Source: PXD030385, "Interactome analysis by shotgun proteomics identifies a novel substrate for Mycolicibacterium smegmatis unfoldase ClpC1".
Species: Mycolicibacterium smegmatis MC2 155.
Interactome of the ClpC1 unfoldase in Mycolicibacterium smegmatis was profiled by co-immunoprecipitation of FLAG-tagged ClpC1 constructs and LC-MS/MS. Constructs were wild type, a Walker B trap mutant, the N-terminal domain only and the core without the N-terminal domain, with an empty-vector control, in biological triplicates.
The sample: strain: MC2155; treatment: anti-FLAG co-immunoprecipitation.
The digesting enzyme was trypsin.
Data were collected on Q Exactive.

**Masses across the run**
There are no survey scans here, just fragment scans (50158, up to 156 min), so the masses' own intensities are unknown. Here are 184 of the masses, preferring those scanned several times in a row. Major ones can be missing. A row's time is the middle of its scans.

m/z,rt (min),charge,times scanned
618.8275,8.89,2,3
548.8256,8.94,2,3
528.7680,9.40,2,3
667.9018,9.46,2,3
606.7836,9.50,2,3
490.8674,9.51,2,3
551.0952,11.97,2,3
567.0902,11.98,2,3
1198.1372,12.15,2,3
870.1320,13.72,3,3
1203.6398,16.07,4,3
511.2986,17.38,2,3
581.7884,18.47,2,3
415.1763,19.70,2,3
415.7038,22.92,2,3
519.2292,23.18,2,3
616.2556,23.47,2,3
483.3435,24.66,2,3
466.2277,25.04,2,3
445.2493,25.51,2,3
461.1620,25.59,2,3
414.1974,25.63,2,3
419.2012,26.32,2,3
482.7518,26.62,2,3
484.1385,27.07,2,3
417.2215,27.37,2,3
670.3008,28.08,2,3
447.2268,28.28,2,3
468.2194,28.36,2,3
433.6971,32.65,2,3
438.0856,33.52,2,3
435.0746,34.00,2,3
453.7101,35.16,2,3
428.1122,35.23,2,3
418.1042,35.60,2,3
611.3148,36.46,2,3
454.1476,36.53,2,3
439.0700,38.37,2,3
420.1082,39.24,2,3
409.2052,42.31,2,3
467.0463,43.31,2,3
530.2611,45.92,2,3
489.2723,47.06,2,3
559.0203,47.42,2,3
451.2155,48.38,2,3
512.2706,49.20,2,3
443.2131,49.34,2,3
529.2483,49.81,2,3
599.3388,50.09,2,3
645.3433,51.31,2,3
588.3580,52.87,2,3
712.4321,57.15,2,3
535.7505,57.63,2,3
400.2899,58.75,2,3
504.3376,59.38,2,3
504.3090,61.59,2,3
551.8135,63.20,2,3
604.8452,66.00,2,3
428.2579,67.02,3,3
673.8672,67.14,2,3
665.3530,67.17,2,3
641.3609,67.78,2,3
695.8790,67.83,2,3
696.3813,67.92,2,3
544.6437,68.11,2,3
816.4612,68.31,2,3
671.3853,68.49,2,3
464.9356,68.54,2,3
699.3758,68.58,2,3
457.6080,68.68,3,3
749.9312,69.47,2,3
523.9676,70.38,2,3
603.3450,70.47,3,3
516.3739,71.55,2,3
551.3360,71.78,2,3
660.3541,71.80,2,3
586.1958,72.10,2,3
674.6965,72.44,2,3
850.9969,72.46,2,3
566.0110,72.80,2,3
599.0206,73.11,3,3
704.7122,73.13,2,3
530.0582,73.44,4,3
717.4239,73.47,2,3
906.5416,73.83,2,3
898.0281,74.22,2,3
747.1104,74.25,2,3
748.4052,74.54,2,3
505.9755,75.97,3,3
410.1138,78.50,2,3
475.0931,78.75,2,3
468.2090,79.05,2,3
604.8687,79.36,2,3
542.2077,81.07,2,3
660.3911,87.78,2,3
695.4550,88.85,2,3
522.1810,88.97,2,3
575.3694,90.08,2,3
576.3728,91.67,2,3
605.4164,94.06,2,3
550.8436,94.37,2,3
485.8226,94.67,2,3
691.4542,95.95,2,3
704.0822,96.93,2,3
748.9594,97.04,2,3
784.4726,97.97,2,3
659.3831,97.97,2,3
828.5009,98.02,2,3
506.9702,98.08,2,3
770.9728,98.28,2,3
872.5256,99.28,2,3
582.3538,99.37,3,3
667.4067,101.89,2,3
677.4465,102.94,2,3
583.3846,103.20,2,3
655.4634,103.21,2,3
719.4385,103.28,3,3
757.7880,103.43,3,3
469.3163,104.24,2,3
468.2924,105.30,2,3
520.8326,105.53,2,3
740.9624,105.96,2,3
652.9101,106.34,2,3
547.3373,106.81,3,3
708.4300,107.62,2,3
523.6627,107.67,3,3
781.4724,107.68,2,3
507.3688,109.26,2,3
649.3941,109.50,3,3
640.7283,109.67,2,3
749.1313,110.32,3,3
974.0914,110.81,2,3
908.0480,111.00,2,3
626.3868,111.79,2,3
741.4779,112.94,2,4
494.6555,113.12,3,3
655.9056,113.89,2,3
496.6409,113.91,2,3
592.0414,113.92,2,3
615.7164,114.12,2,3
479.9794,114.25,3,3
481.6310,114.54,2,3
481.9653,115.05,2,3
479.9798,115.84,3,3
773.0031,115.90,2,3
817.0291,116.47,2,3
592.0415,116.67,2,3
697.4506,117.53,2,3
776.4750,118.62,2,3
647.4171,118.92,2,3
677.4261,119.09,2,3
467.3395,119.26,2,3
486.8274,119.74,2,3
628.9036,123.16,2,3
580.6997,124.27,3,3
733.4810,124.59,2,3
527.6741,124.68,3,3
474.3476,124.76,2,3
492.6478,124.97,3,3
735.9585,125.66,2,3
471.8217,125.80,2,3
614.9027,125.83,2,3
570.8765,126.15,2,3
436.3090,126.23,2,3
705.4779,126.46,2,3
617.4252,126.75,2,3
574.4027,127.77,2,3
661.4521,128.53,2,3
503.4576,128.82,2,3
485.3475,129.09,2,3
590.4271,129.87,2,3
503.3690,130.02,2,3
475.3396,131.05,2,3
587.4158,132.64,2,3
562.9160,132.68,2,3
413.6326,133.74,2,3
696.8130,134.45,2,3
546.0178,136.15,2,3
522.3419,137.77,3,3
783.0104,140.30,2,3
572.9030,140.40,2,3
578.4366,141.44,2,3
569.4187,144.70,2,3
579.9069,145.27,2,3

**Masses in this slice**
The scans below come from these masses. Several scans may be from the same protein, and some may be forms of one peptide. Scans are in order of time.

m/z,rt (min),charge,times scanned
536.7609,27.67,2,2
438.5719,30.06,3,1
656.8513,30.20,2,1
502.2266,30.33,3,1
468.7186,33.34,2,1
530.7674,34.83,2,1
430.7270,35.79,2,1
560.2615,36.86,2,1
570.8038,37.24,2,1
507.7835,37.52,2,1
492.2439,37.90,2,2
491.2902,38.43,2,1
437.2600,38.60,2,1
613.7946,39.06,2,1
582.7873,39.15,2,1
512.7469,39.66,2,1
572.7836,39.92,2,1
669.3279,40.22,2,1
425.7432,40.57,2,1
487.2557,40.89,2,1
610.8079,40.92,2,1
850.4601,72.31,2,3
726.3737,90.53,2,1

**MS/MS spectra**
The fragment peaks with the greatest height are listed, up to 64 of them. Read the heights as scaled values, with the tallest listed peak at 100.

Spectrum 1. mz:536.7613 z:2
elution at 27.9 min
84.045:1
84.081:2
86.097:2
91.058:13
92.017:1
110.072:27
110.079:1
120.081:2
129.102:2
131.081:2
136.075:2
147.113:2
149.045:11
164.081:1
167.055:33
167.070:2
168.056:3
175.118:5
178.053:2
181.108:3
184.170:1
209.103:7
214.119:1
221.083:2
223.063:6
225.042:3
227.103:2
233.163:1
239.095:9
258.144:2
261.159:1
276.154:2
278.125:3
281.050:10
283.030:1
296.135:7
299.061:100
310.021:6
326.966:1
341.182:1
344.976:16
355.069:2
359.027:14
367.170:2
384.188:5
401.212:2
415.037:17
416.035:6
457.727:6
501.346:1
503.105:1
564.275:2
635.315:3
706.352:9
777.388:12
Peptide call: SAHAAAYPER
Estimated confidence: very strong, 99%
Interpreted peaks: y1 = 175.118, y3 = 401.212, y4 = 564.275, y5 = 635.315, y6 = 706.352, y7 = 777.388, y8++ = 457.727, b3 = 296.135, b4 = 367.170, y3-NH3 = 384.188, b3-H2O = 278.125, a2 = 131.081, int(AAA) = 214.119, imm E-H2O = 84.045, imm H = 110.072, imm Y = 136.075

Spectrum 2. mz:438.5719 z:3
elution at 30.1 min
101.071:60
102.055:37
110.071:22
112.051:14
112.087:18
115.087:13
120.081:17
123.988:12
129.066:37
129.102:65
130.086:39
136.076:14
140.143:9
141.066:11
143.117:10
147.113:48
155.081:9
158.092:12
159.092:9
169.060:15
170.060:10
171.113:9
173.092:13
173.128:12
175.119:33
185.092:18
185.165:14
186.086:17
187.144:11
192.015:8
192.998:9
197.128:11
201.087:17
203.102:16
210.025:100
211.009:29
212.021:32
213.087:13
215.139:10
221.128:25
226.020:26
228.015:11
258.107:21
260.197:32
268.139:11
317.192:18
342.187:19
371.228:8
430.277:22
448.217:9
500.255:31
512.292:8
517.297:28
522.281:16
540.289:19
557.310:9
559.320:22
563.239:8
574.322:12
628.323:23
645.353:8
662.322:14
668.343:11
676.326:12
Peptide call: GQRPTQQGAEIK picked at isotope +1
Estimated confidence: very strong, 99%
Interpreted peaks: y1 = 147.113, y2 = 260.197, y5 = 517.297, y6 = 645.353, b2 = 186.086, b3 = 342.187, b5 = 540.289, b6 = 668.343, y1-H2O = 129.102, y1-NH3 = 130.086, y3-H2O = 371.228, y6-NH3 = 628.323, b2-NH3 = 169.060, b5-H2O = 522.281, a2 = 158.092, a5 = 512.292, int(GAE) = 258.107, imm Q = 101.071, imm E = 102.055, imm R-NH3 = 112.087

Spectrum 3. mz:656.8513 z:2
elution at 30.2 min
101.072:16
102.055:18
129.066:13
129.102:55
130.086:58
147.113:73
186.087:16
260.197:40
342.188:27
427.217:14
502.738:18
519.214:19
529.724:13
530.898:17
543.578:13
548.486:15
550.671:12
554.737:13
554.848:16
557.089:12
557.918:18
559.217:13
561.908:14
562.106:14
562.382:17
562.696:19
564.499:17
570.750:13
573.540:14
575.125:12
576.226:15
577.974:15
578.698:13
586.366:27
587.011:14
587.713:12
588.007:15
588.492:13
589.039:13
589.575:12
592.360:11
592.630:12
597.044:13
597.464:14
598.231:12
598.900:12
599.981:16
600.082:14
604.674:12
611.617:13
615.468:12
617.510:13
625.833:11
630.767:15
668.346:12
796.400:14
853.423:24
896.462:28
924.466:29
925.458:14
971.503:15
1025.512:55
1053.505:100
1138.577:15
Peptide call: GQRPTQQGAEIK
Estimated confidence: very strong, 99%
Interpreted peaks: y1 = 147.113, y2 = 260.197, b2 = 186.087, b3 = 342.188, b6 = 668.346, b7 = 796.400, b8 = 853.423, b8++ = 427.217, b9 = 924.466, b10 = 1053.505, y1-H2O = 129.102, y1-NH3 = 130.086, a9 = 896.462, a10 = 1025.512, imm Q = 101.072, imm E = 102.055

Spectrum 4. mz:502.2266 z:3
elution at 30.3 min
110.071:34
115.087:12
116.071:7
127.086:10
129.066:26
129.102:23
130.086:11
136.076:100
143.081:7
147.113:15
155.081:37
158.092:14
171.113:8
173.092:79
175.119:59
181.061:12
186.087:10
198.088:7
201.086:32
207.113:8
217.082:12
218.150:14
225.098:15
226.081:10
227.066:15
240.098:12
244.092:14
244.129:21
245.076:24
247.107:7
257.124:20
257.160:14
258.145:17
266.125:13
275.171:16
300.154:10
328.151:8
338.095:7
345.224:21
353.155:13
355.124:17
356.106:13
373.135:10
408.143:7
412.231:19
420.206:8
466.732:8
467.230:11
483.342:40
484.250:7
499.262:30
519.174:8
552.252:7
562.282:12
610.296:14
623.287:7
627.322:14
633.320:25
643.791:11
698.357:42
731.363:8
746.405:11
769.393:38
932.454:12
Peptide call: AEQDEYAAQSHQK
Estimated confidence: very strong, 99%
Interpreted peaks: y1 = 147.113, y2 = 275.171, y3 = 412.231, y4 = 499.262, y5 = 627.322, y6 = 698.357, y7 = 769.393, y8 = 932.454, y8++ = 466.732, b2 = 201.086, y1-H2O = 129.102, y1-NH3 = 130.086, y2-H2O = 257.160, y2-NH3 = 258.145, y5-NH3 = 610.296, y11-H2O++ = 643.791, a2 = 173.092, int(AA-CO) = 115.087, int(AA) = 143.081, int(DE-CO) = 217.082, int(SH) = 225.098, int(DE-H2O) = 227.066, int(QD) = 244.092, int(DE) = 245.076, int(HQ) = 266.125, int(QSH) = 353.155, int(EQD-H2O) = 355.124, int(EQD) = 373.135, imm H = 110.071, imm Y = 136.076

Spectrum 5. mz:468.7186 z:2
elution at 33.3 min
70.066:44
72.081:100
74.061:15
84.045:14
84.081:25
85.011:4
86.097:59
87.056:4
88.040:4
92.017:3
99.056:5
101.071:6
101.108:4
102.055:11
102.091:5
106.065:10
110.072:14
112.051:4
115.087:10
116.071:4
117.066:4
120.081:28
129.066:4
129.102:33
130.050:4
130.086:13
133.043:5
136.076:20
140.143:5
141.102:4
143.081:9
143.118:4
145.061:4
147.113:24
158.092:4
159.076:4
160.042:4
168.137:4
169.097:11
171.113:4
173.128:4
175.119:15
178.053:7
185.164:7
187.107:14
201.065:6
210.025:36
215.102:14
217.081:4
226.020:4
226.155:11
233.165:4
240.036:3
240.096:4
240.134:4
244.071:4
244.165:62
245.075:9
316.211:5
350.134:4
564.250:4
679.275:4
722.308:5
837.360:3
Peptide call: VDEYADPK
Estimated confidence: strong, 90%
Interpreted peaks: y1 = 147.113, y2 = 244.165, y7 = 837.360, b2 = 215.102, y1-H2O = 129.102, y1-NH3 = 130.086, y2-H2O = 226.155, a2 = 187.107, int(YAD) = 350.134, imm P = 70.066, imm V = 72.081, imm E-H2O = 84.045, imm K-NH3 = 84.081, imm D = 88.040, imm K = 101.108, imm E = 102.055, imm Y = 136.076

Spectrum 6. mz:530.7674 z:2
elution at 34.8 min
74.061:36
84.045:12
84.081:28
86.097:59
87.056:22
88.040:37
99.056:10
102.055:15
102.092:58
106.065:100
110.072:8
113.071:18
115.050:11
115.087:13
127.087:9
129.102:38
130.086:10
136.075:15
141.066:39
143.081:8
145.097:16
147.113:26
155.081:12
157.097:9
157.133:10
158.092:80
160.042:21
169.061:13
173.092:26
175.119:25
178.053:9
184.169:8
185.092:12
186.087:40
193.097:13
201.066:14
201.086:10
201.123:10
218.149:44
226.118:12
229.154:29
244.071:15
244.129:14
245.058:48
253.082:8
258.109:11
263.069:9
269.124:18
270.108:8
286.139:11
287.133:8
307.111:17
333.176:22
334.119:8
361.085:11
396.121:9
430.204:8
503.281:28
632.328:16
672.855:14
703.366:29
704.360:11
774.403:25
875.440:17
Peptide call: NATAAEGLDAK
Estimated confidence: very strong, 99%
Interpreted peaks: y1 = 147.113, y2 = 218.149, y3 = 333.176, y5 = 503.281, y6 = 632.328, y7 = 703.366, y8 = 774.403, y9 = 875.440, b2 = 186.087, b3 = 287.133, y1-H2O = 129.102, y1-NH3 = 130.086, y2-NH3 = 201.123, b2-NH3 = 169.061, b3-H2O = 269.124, b3-NH3 = 270.108, a1 = 87.056, a2 = 158.092, int(ATA-H2O) = 226.118, int(ATA) = 244.129, int(AEG) = 258.109, int(GLD) = 286.139, imm T = 74.061, imm E-H2O = 84.045, imm K-NH3 = 84.081, imm L/I = 86.097, imm D = 88.040, imm E = 102.055

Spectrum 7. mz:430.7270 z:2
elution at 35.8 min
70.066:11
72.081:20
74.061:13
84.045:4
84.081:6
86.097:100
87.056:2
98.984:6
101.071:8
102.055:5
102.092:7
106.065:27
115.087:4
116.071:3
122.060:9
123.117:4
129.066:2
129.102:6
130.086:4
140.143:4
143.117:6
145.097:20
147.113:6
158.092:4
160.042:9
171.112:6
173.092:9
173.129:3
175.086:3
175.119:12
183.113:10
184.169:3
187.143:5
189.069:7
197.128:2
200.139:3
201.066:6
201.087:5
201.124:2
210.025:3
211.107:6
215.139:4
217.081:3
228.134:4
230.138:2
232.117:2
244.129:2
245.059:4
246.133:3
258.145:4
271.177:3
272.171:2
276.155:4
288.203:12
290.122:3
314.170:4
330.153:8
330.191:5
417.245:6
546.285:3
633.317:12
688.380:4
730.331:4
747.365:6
Peptide call: LNSEELR
Estimated confidence: strong, 95%
Interpreted peaks: y1 = 175.119, y2 = 288.203, y3 = 417.245, y4 = 546.285, y5 = 633.317, y6 = 747.365, b2 = 228.134, y1-NH3 = 158.092, y2-NH3 = 271.177, y6-NH3 = 730.331, b2-NH3 = 211.107, a2 = 200.139, imm E-H2O = 84.045, imm L/I = 86.097, imm N = 87.056, imm E = 102.055

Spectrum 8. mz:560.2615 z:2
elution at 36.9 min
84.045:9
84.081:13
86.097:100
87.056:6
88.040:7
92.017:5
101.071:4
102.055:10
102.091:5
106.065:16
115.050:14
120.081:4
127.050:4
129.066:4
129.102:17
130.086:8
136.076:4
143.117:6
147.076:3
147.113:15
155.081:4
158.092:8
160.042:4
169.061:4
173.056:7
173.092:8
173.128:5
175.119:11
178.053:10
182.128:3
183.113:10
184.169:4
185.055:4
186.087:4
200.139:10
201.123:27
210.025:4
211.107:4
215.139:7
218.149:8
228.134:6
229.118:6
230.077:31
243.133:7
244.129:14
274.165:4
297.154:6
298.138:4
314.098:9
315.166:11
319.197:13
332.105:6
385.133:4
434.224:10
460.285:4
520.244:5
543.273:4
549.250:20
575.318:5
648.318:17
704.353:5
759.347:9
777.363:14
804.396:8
Peptide call: GGDIEVN[+0.9840]DTAK
Estimated confidence: very strong, 99%
Interpreted peaks: y1 = 147.113, y2 = 218.149, y3 = 319.197, y4 = 434.224, y5 = 549.250, y6 = 648.318, y7 = 777.363, b2 = 115.050, b3 = 230.077, y1-H2O = 129.102, y1-NH3 = 130.086, y2-H2O = 200.139, y2-NH3 = 201.123, y7-H2O = 759.347, a2 = 87.056, int(TA-H2O) = 155.081, int(GD) = 173.056, int(TA) = 173.092, int(IE-CO) = 215.139, int(DI) = 229.118, int(IE) = 243.133, int(N[+0.9840]DT-H2O) = 314.098, int(N[+0.9840]DT) = 332.105, imm E-H2O = 84.045, imm K-NH3 = 84.081, imm L/I = 86.097, imm D = 88.040, imm E = 102.055

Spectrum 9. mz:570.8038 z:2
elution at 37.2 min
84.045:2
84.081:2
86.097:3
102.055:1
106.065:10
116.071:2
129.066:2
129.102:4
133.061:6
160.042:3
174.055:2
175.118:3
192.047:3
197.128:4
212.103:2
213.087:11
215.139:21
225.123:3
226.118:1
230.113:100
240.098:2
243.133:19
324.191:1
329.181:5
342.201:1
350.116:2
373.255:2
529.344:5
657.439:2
Peptide call: [-17.0265]-QQEDKGVVVR
Estimated confidence: strong, 90%
Interpreted peaks: y1 = 175.118, y3 = 373.255, y5 = 529.344, y6 = 657.439, b2 = 240.098, a1 = 84.045, a2 = 212.103, imm K-NH3 = 84.081, imm E = 102.055

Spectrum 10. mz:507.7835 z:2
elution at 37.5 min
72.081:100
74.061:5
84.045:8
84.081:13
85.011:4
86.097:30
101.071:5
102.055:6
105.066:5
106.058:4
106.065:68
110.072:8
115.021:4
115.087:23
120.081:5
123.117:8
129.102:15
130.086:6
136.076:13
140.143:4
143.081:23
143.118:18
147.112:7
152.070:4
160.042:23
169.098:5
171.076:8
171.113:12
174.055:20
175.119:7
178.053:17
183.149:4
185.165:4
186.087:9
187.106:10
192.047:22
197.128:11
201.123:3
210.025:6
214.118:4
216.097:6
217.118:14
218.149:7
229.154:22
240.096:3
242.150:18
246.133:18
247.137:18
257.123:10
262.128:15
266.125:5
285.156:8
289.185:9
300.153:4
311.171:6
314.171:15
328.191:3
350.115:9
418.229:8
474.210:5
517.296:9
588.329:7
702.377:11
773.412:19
Peptide call: AAVANAVEAAK
Estimated confidence: very strong, 99%
Interpreted peaks: y1 = 147.112, y2 = 218.149, y3 = 289.185, y4 = 418.229, y5 = 517.296, y6 = 588.329, y7 = 702.377, y8 = 773.412, b2 = 143.081, b3 = 242.150, y1-H2O = 129.102, y1-NH3 = 130.086, y2-NH3 = 201.123, a2 = 115.087, int(ANA) = 257.123, int(VAN) = 285.156, int(AVE) = 300.153, imm V = 72.081, imm E-H2O = 84.045, imm K-NH3 = 84.081, imm E = 102.055

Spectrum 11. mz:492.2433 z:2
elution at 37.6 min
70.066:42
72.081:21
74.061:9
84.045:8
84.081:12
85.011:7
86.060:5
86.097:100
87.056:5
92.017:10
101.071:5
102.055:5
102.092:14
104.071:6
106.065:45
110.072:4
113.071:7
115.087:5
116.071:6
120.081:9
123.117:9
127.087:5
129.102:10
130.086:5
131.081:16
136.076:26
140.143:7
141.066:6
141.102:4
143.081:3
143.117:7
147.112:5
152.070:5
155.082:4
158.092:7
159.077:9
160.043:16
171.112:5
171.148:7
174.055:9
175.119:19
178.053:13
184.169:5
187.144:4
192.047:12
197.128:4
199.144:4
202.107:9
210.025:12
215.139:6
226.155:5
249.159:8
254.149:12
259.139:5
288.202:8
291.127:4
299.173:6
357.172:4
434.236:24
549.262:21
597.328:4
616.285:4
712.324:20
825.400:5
Peptide call: GTLYDGTTR
Estimated confidence: strong, 95%
Interpreted peaks: y1 = 175.119, y4 = 434.236, y5 = 549.262, y6 = 712.324, b2 = 159.077, y1-NH3 = 158.092, y2-NH3 = 259.139, b2-H2O = 141.066, b3-H2O = 254.149, a2 = 131.081, imm T = 74.061, imm L/I = 86.097, imm Y = 136.076

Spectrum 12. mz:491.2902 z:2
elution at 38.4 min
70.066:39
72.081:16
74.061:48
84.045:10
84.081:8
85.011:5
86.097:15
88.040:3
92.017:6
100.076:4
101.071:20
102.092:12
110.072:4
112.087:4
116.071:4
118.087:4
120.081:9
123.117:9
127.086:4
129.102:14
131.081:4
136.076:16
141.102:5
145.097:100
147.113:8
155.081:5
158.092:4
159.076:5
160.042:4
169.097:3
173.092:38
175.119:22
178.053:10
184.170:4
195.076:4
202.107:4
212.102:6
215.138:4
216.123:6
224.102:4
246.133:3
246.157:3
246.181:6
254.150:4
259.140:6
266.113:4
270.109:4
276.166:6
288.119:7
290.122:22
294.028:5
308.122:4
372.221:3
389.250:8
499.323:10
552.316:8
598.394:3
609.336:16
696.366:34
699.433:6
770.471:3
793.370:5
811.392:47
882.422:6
Peptide call: NPATVGPVVK
Estimated confidence: strong, 90%
Interpreted peaks: y1 = 147.113, y2 = 246.181, y5 = 499.323, y6 = 598.394, y7 = 699.433, y8 = 770.471, b2 = 212.102, y1-H2O = 129.102, b2-NH3 = 195.076, b3-NH3 = 266.113, imm P = 70.066, imm V = 72.081, imm T = 74.061, imm K-NH3 = 84.081

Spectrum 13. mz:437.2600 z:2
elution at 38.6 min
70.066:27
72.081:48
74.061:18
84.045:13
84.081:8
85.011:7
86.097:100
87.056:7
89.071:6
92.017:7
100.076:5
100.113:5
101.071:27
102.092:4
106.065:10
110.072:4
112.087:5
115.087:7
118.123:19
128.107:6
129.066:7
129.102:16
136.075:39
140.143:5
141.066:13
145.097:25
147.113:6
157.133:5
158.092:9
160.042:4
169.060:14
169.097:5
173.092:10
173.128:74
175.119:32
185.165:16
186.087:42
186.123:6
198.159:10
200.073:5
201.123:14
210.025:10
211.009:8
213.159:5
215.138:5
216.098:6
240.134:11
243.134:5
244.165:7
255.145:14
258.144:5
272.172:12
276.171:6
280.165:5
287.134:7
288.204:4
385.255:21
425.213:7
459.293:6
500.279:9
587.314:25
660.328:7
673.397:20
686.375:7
Peptide call: TVTNAVLR
Estimated confidence: strong, 85%
Interpreted peaks: y1 = 175.119, y2 = 288.204, y6 = 673.397, b2 = 201.123, y1-NH3 = 158.092, a1 = 74.061, a2 = 173.128, int(TNA) = 287.134, imm V = 72.081, imm L/I = 86.097, imm N = 87.056, imm R-NH3 = 112.087

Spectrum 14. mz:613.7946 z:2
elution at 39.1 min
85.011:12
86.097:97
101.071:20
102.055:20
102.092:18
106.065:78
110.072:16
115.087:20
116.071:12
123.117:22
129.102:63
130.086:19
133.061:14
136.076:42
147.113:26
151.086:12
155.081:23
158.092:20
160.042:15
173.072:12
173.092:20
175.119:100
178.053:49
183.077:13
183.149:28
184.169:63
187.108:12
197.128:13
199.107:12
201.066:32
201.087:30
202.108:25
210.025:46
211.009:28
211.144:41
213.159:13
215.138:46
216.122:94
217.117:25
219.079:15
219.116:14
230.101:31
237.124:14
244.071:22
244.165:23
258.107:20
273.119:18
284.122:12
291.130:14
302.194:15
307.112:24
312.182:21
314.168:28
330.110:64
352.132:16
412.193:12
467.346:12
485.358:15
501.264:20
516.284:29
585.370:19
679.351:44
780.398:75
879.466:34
Peptide call: EAM[+15.9949]VTYGQGVR
Estimated confidence: strong, 95%
Interpreted peaks: y1 = 175.119, y5 = 516.284, y6 = 679.351, y7 = 780.398, y8 = 879.466, b2 = 201.087, y1-NH3 = 158.092, b2-H2O = 183.077, b3-CH4SO = 284.122, b3-H2O = 330.110, a1 = 102.055, a2 = 173.092, imm Q = 101.071, imm Y = 136.076

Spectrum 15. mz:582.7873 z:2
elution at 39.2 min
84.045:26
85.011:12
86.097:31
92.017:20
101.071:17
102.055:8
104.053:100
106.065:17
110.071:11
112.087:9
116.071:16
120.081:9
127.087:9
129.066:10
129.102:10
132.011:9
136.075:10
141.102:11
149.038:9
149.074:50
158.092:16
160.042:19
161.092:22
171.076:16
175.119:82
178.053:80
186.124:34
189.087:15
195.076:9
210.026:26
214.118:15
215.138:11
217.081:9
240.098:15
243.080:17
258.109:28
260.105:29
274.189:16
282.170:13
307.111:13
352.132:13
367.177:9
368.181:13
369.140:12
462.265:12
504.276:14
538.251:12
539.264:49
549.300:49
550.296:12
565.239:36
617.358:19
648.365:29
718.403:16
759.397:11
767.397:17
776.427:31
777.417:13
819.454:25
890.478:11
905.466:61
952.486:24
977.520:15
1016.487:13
Peptide call: MQEQVSSSLR
Estimated confidence: very strong, 99%
Interpreted peaks: y1 = 175.119, y4 = 462.265, y5 = 549.300, y6 = 648.365, y7 = 776.427, y8 = 905.466, b2 = 260.105, y1-NH3 = 158.092, y7-NH3 = 759.397, b2-NH3 = 243.080, imm E-H2O = 84.045, imm L/I = 86.097, imm Q = 101.071, imm E = 102.055, imm M = 104.053, imm R-NH3 = 112.087

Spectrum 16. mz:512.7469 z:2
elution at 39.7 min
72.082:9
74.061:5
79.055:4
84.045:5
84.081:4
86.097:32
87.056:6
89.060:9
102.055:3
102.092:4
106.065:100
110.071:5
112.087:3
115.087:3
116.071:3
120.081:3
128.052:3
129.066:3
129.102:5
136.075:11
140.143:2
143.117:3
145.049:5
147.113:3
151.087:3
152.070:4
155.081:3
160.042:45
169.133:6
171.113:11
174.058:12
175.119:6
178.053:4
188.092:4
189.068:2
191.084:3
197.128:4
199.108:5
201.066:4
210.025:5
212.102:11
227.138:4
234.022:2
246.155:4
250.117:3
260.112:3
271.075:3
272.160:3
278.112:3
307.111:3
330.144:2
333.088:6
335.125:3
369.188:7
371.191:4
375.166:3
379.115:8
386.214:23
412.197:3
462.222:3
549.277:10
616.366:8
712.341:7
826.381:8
Peptide call: TPNYYPGGR
Estimated confidence: very strong, 99%
Interpreted peaks: y1 = 175.119, y4 = 386.214, y5 = 549.277, y6 = 712.341, y7 = 826.381, y8++ = 462.222, b2 = 199.108, y4-NH3 = 369.188, a1 = 74.061, a2 = 171.113, imm N = 87.056, imm R-NH3 = 112.087, imm Y = 136.075

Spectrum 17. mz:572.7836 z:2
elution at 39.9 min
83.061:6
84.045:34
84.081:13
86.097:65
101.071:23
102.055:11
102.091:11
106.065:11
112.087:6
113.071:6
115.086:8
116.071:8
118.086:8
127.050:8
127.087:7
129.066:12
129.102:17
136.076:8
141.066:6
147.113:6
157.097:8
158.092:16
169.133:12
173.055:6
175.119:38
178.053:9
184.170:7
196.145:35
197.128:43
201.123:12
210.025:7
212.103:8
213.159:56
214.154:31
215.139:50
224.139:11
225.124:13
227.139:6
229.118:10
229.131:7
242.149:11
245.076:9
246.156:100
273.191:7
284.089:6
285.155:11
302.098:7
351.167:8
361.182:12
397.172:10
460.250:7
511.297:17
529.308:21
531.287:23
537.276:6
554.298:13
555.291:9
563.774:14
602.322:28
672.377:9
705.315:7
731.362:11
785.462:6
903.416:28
Peptide call: QLGDEAAVDAR
Estimated confidence: very strong, 99%
Interpreted peaks: y1 = 175.119, y2 = 246.156, y3 = 361.182, y4 = 460.250, y5 = 531.287, y6 = 602.322, y7 = 731.362, y9 = 903.416, b2 = 242.149, y1-NH3 = 158.092, y2-NH3 = 229.131, b2-H2O = 224.139, b2-NH3 = 225.124, b4-NH3 = 397.172, a1 = 101.071, a2 = 214.154, parent-H2O++ = 563.774, int(GD) = 173.055, int(DE) = 245.076, int(GDE-H2O) = 284.089, int(GDE) = 302.098, imm E-H2O = 84.045, imm L/I = 86.097, imm E = 102.055, imm R-NH3 = 112.087

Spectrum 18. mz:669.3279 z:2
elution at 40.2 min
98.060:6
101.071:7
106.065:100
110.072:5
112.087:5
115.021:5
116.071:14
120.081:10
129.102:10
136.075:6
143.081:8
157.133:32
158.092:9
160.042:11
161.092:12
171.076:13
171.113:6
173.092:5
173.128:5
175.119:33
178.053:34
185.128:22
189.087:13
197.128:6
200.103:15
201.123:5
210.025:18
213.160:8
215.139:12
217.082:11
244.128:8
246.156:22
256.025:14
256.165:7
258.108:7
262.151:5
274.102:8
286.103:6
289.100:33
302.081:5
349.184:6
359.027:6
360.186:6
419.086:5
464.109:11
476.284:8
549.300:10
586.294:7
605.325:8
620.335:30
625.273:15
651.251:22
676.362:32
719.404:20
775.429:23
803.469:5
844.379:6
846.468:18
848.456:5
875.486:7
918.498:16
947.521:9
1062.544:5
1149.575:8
Peptide call: STSDTAVAETVTR
Estimated confidence: very strong, 99%
Interpreted peaks: y1 = 175.119, y4 = 476.284, y5 = 605.325, y6 = 676.362, y7 = 775.429, y8 = 846.468, y9 = 947.521, y10 = 1062.544, y11 = 1149.575, b2 = 189.087, y1-NH3 = 158.092, b2-H2O = 171.076, b3-H2O = 258.108, a2 = 161.092, imm R-NH3 = 112.087

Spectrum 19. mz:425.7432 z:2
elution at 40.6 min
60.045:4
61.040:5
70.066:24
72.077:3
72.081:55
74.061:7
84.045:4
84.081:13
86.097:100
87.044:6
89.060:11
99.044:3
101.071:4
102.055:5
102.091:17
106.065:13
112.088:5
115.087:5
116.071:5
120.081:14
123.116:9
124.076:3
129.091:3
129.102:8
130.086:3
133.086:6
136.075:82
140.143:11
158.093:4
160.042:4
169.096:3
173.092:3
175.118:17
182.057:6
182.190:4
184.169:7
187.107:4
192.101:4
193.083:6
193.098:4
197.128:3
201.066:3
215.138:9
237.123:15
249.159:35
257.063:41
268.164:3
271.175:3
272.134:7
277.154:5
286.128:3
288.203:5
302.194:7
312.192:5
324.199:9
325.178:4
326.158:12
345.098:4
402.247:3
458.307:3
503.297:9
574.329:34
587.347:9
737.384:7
Peptide call: LYATLNR
Estimated confidence: strong, 95%
Interpreted peaks: y1 = 175.118, y3 = 402.247, y4 = 503.297, y5 = 574.329, y6 = 737.384, b2 = 277.154, y1-NH3 = 158.093, y2-NH3 = 272.134, a2 = 249.159, int(AT) = 173.092, int(TL-H2O) = 197.128, int(TL) = 215.138, imm T = 74.061, imm L/I = 86.097, imm R-NH3 = 112.088, imm Y = 136.075

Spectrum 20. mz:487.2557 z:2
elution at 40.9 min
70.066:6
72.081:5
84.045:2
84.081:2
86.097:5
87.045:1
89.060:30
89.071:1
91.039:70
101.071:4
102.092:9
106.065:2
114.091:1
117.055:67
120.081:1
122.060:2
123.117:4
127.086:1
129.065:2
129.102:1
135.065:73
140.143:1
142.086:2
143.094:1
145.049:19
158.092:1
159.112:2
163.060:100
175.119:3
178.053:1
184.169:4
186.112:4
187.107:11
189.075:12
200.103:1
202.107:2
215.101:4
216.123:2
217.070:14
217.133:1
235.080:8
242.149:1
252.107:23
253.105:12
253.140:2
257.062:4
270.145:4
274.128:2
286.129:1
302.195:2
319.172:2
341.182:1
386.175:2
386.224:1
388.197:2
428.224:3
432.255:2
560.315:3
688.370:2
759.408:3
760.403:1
Peptide call: DVAQQLSGR
Estimated confidence: moderate, 80%
Interpreted peaks: y1 = 175.119, y3 = 319.172, y4 = 432.255, y5 = 560.315, y6 = 688.370, y7 = 759.408, b2 = 215.101, y1-NH3 = 158.092, a2 = 187.107, imm V = 72.081, imm Q-NH3 = 84.045, imm L/I = 86.097, imm Q = 101.071

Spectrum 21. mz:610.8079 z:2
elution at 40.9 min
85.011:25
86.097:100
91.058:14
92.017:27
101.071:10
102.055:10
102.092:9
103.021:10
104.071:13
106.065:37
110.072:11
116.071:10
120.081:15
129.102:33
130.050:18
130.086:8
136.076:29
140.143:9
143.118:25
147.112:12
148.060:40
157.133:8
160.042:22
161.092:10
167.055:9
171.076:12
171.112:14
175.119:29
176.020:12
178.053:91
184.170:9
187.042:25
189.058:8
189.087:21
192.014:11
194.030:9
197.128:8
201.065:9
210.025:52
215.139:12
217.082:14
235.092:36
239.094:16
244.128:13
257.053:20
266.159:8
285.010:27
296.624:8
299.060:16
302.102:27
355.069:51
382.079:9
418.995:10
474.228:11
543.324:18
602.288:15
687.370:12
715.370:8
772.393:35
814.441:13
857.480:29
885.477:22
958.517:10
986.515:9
Peptide call: TRSEQLGITSE
Estimated confidence: very strong, 99%
Interpreted peaks: y1 = 148.060, y2 = 235.092, b4 = 474.228, b5 = 602.288, b6 = 715.370, b7 = 772.393, b8 = 885.477, b9 = 986.515, y1-H2O = 130.050, y2-H2O = 217.082, a8 = 857.480, imm L/I = 86.097, imm Q = 101.071, imm E = 102.055

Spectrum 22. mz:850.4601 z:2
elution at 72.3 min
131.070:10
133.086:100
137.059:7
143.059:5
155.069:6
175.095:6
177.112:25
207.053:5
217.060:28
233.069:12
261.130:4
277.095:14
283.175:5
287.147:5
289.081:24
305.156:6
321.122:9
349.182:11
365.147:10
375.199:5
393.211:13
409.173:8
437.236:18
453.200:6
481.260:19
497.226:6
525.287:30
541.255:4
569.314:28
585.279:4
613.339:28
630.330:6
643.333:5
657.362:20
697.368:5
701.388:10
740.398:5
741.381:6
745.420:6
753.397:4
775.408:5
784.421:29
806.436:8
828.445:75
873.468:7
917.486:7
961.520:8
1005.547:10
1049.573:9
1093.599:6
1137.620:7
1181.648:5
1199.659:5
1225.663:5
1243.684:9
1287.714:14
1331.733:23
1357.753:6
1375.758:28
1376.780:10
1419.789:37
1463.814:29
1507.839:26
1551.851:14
Peptide call: unidentified

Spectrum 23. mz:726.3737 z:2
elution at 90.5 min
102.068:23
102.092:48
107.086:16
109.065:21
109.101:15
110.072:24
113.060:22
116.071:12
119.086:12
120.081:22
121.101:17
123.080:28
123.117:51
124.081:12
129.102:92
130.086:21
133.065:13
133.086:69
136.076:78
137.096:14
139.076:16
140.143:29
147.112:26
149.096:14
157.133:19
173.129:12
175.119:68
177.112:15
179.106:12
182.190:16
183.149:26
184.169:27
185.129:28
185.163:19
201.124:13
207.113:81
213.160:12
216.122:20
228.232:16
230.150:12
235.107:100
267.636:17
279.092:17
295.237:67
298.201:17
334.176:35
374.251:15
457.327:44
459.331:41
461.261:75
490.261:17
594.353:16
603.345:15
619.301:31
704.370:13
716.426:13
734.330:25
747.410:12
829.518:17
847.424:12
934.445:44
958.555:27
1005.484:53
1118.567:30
Peptide call: AYVLASLDESLDR
Estimated confidence: very strong, 99%
Interpreted peaks: y1 = 175.119, y4 = 490.261, y5 = 619.301, y6 = 734.330, y8 = 934.445, y9 = 1005.484, y10 = 1118.567, b2 = 235.107, b3 = 334.176, a2 = 207.113, imm Y = 136.076

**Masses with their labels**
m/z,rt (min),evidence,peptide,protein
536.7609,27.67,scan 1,SAHAAAYPER,Peptidase M20 domain-containing protein 2 (A0QT17)
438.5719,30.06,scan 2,GQRPTQQGAEIK picked at isotope +1,Beta-Ig-H3/fasciclin (I7FJJ8)
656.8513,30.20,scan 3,GQRPTQQGAEIK,Beta-Ig-H3/fasciclin (I7FJJ8)
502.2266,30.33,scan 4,AEQDEYAAQSHQK,MSMEG_4920
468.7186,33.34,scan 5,VDEYADPK,35 kDa protein (A0QVU2)
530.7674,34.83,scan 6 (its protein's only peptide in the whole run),NATAAEGLDAK,Putative oxidoreductase SadH (I7FJ79) (rests on one peptide)
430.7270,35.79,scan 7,LNSEELR,HBHA-like protein (Q3I5Q7)
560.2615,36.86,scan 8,GGDIEVN[+0.9840]DTAK,Beta-Ig-H3/fasciclin (I7FJJ8)
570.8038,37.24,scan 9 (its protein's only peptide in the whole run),[-17.0265]-QQEDKGVVVR,chdC (rests on one peptide)
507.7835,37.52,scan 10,AAVANAVEAAK,proC
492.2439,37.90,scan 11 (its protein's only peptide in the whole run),GTLYDGTTR,Alcohol dehydrogenase (I7G4V7) (rests on one peptide)
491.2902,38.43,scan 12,NPATVGPVVK,fadD2
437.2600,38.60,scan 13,TVTNAVLR,von Willebrand factor type A (I7FKG6)
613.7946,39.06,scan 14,EAM[+15.9949]VTYGQGVR,"Transcriptional regulator, MarR family protein (A0R5Y7)"
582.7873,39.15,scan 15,MQEQVSSSLR,35 kDa protein (A0QVU2)
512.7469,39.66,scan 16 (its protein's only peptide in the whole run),TPNYYPGGR,DUF1542 domain-containing protein (A0R1A4) (rests on one peptide)
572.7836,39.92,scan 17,QLGDEAAVDAR,von Willebrand factor type A (I7FKG6)
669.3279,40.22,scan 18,STSDTAVAETVTR,Peptidase M20 domain-containing protein 2 (A0QT17)
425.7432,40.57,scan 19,LYATLNR,"Transcriptional regulator, MarR family protein (A0R5Y7)"
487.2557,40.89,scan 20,DVAQQLSGR (uncertain),"von Willebrand factor type A (I7FKG6), if the peptide is right"
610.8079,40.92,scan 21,TRSEQLGITSE,proC
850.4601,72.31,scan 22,unknown,-
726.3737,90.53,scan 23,AYVLASLDESLDR,"Oxidoreductase, aldo/keto reductase family (I7FNY1)"

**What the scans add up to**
- Scans 1 and 18: 2 peptides of Peptidase M20 domain-containing protein 2 (MSMEG_1679, A0QT17). These scans cover residues 2-14 and 177-186 of its 385 residues.
- Scans 2, 3 and 8: 2 peptides of Beta-Ig-H3/fasciclin (MSMEI_5061, I7FJJ8). These scans cover residues 153-164 and 169-179 of its 251 residues.
- Scans 5 and 15: 2 peptides of 35 kDa protein (MSMEG_2695, A0QVU2). These scans cover residues 20-27 and 163-172 of its 279 residues.
- Scans 10 and 21: 2 peptides of Pyrroline-5-carboxylate reductase (proC, I7F763). These scans cover residues 265-286 of its 286 residues.
- Scans 13 and 17: 2 peptides of von Willebrand factor type A (MSMEI_5359, I7FKG6). These scans cover residues 344-354 and 437-444 of its 666 residues. Scan 20 may belong here too.
- Scans 14 and 19: 2 peptides of Transcriptional regulator, MarR family protein (MSMEG_6361, A0R5Y7). These scans cover residues 34-40 and 122-132 of its 170 residues.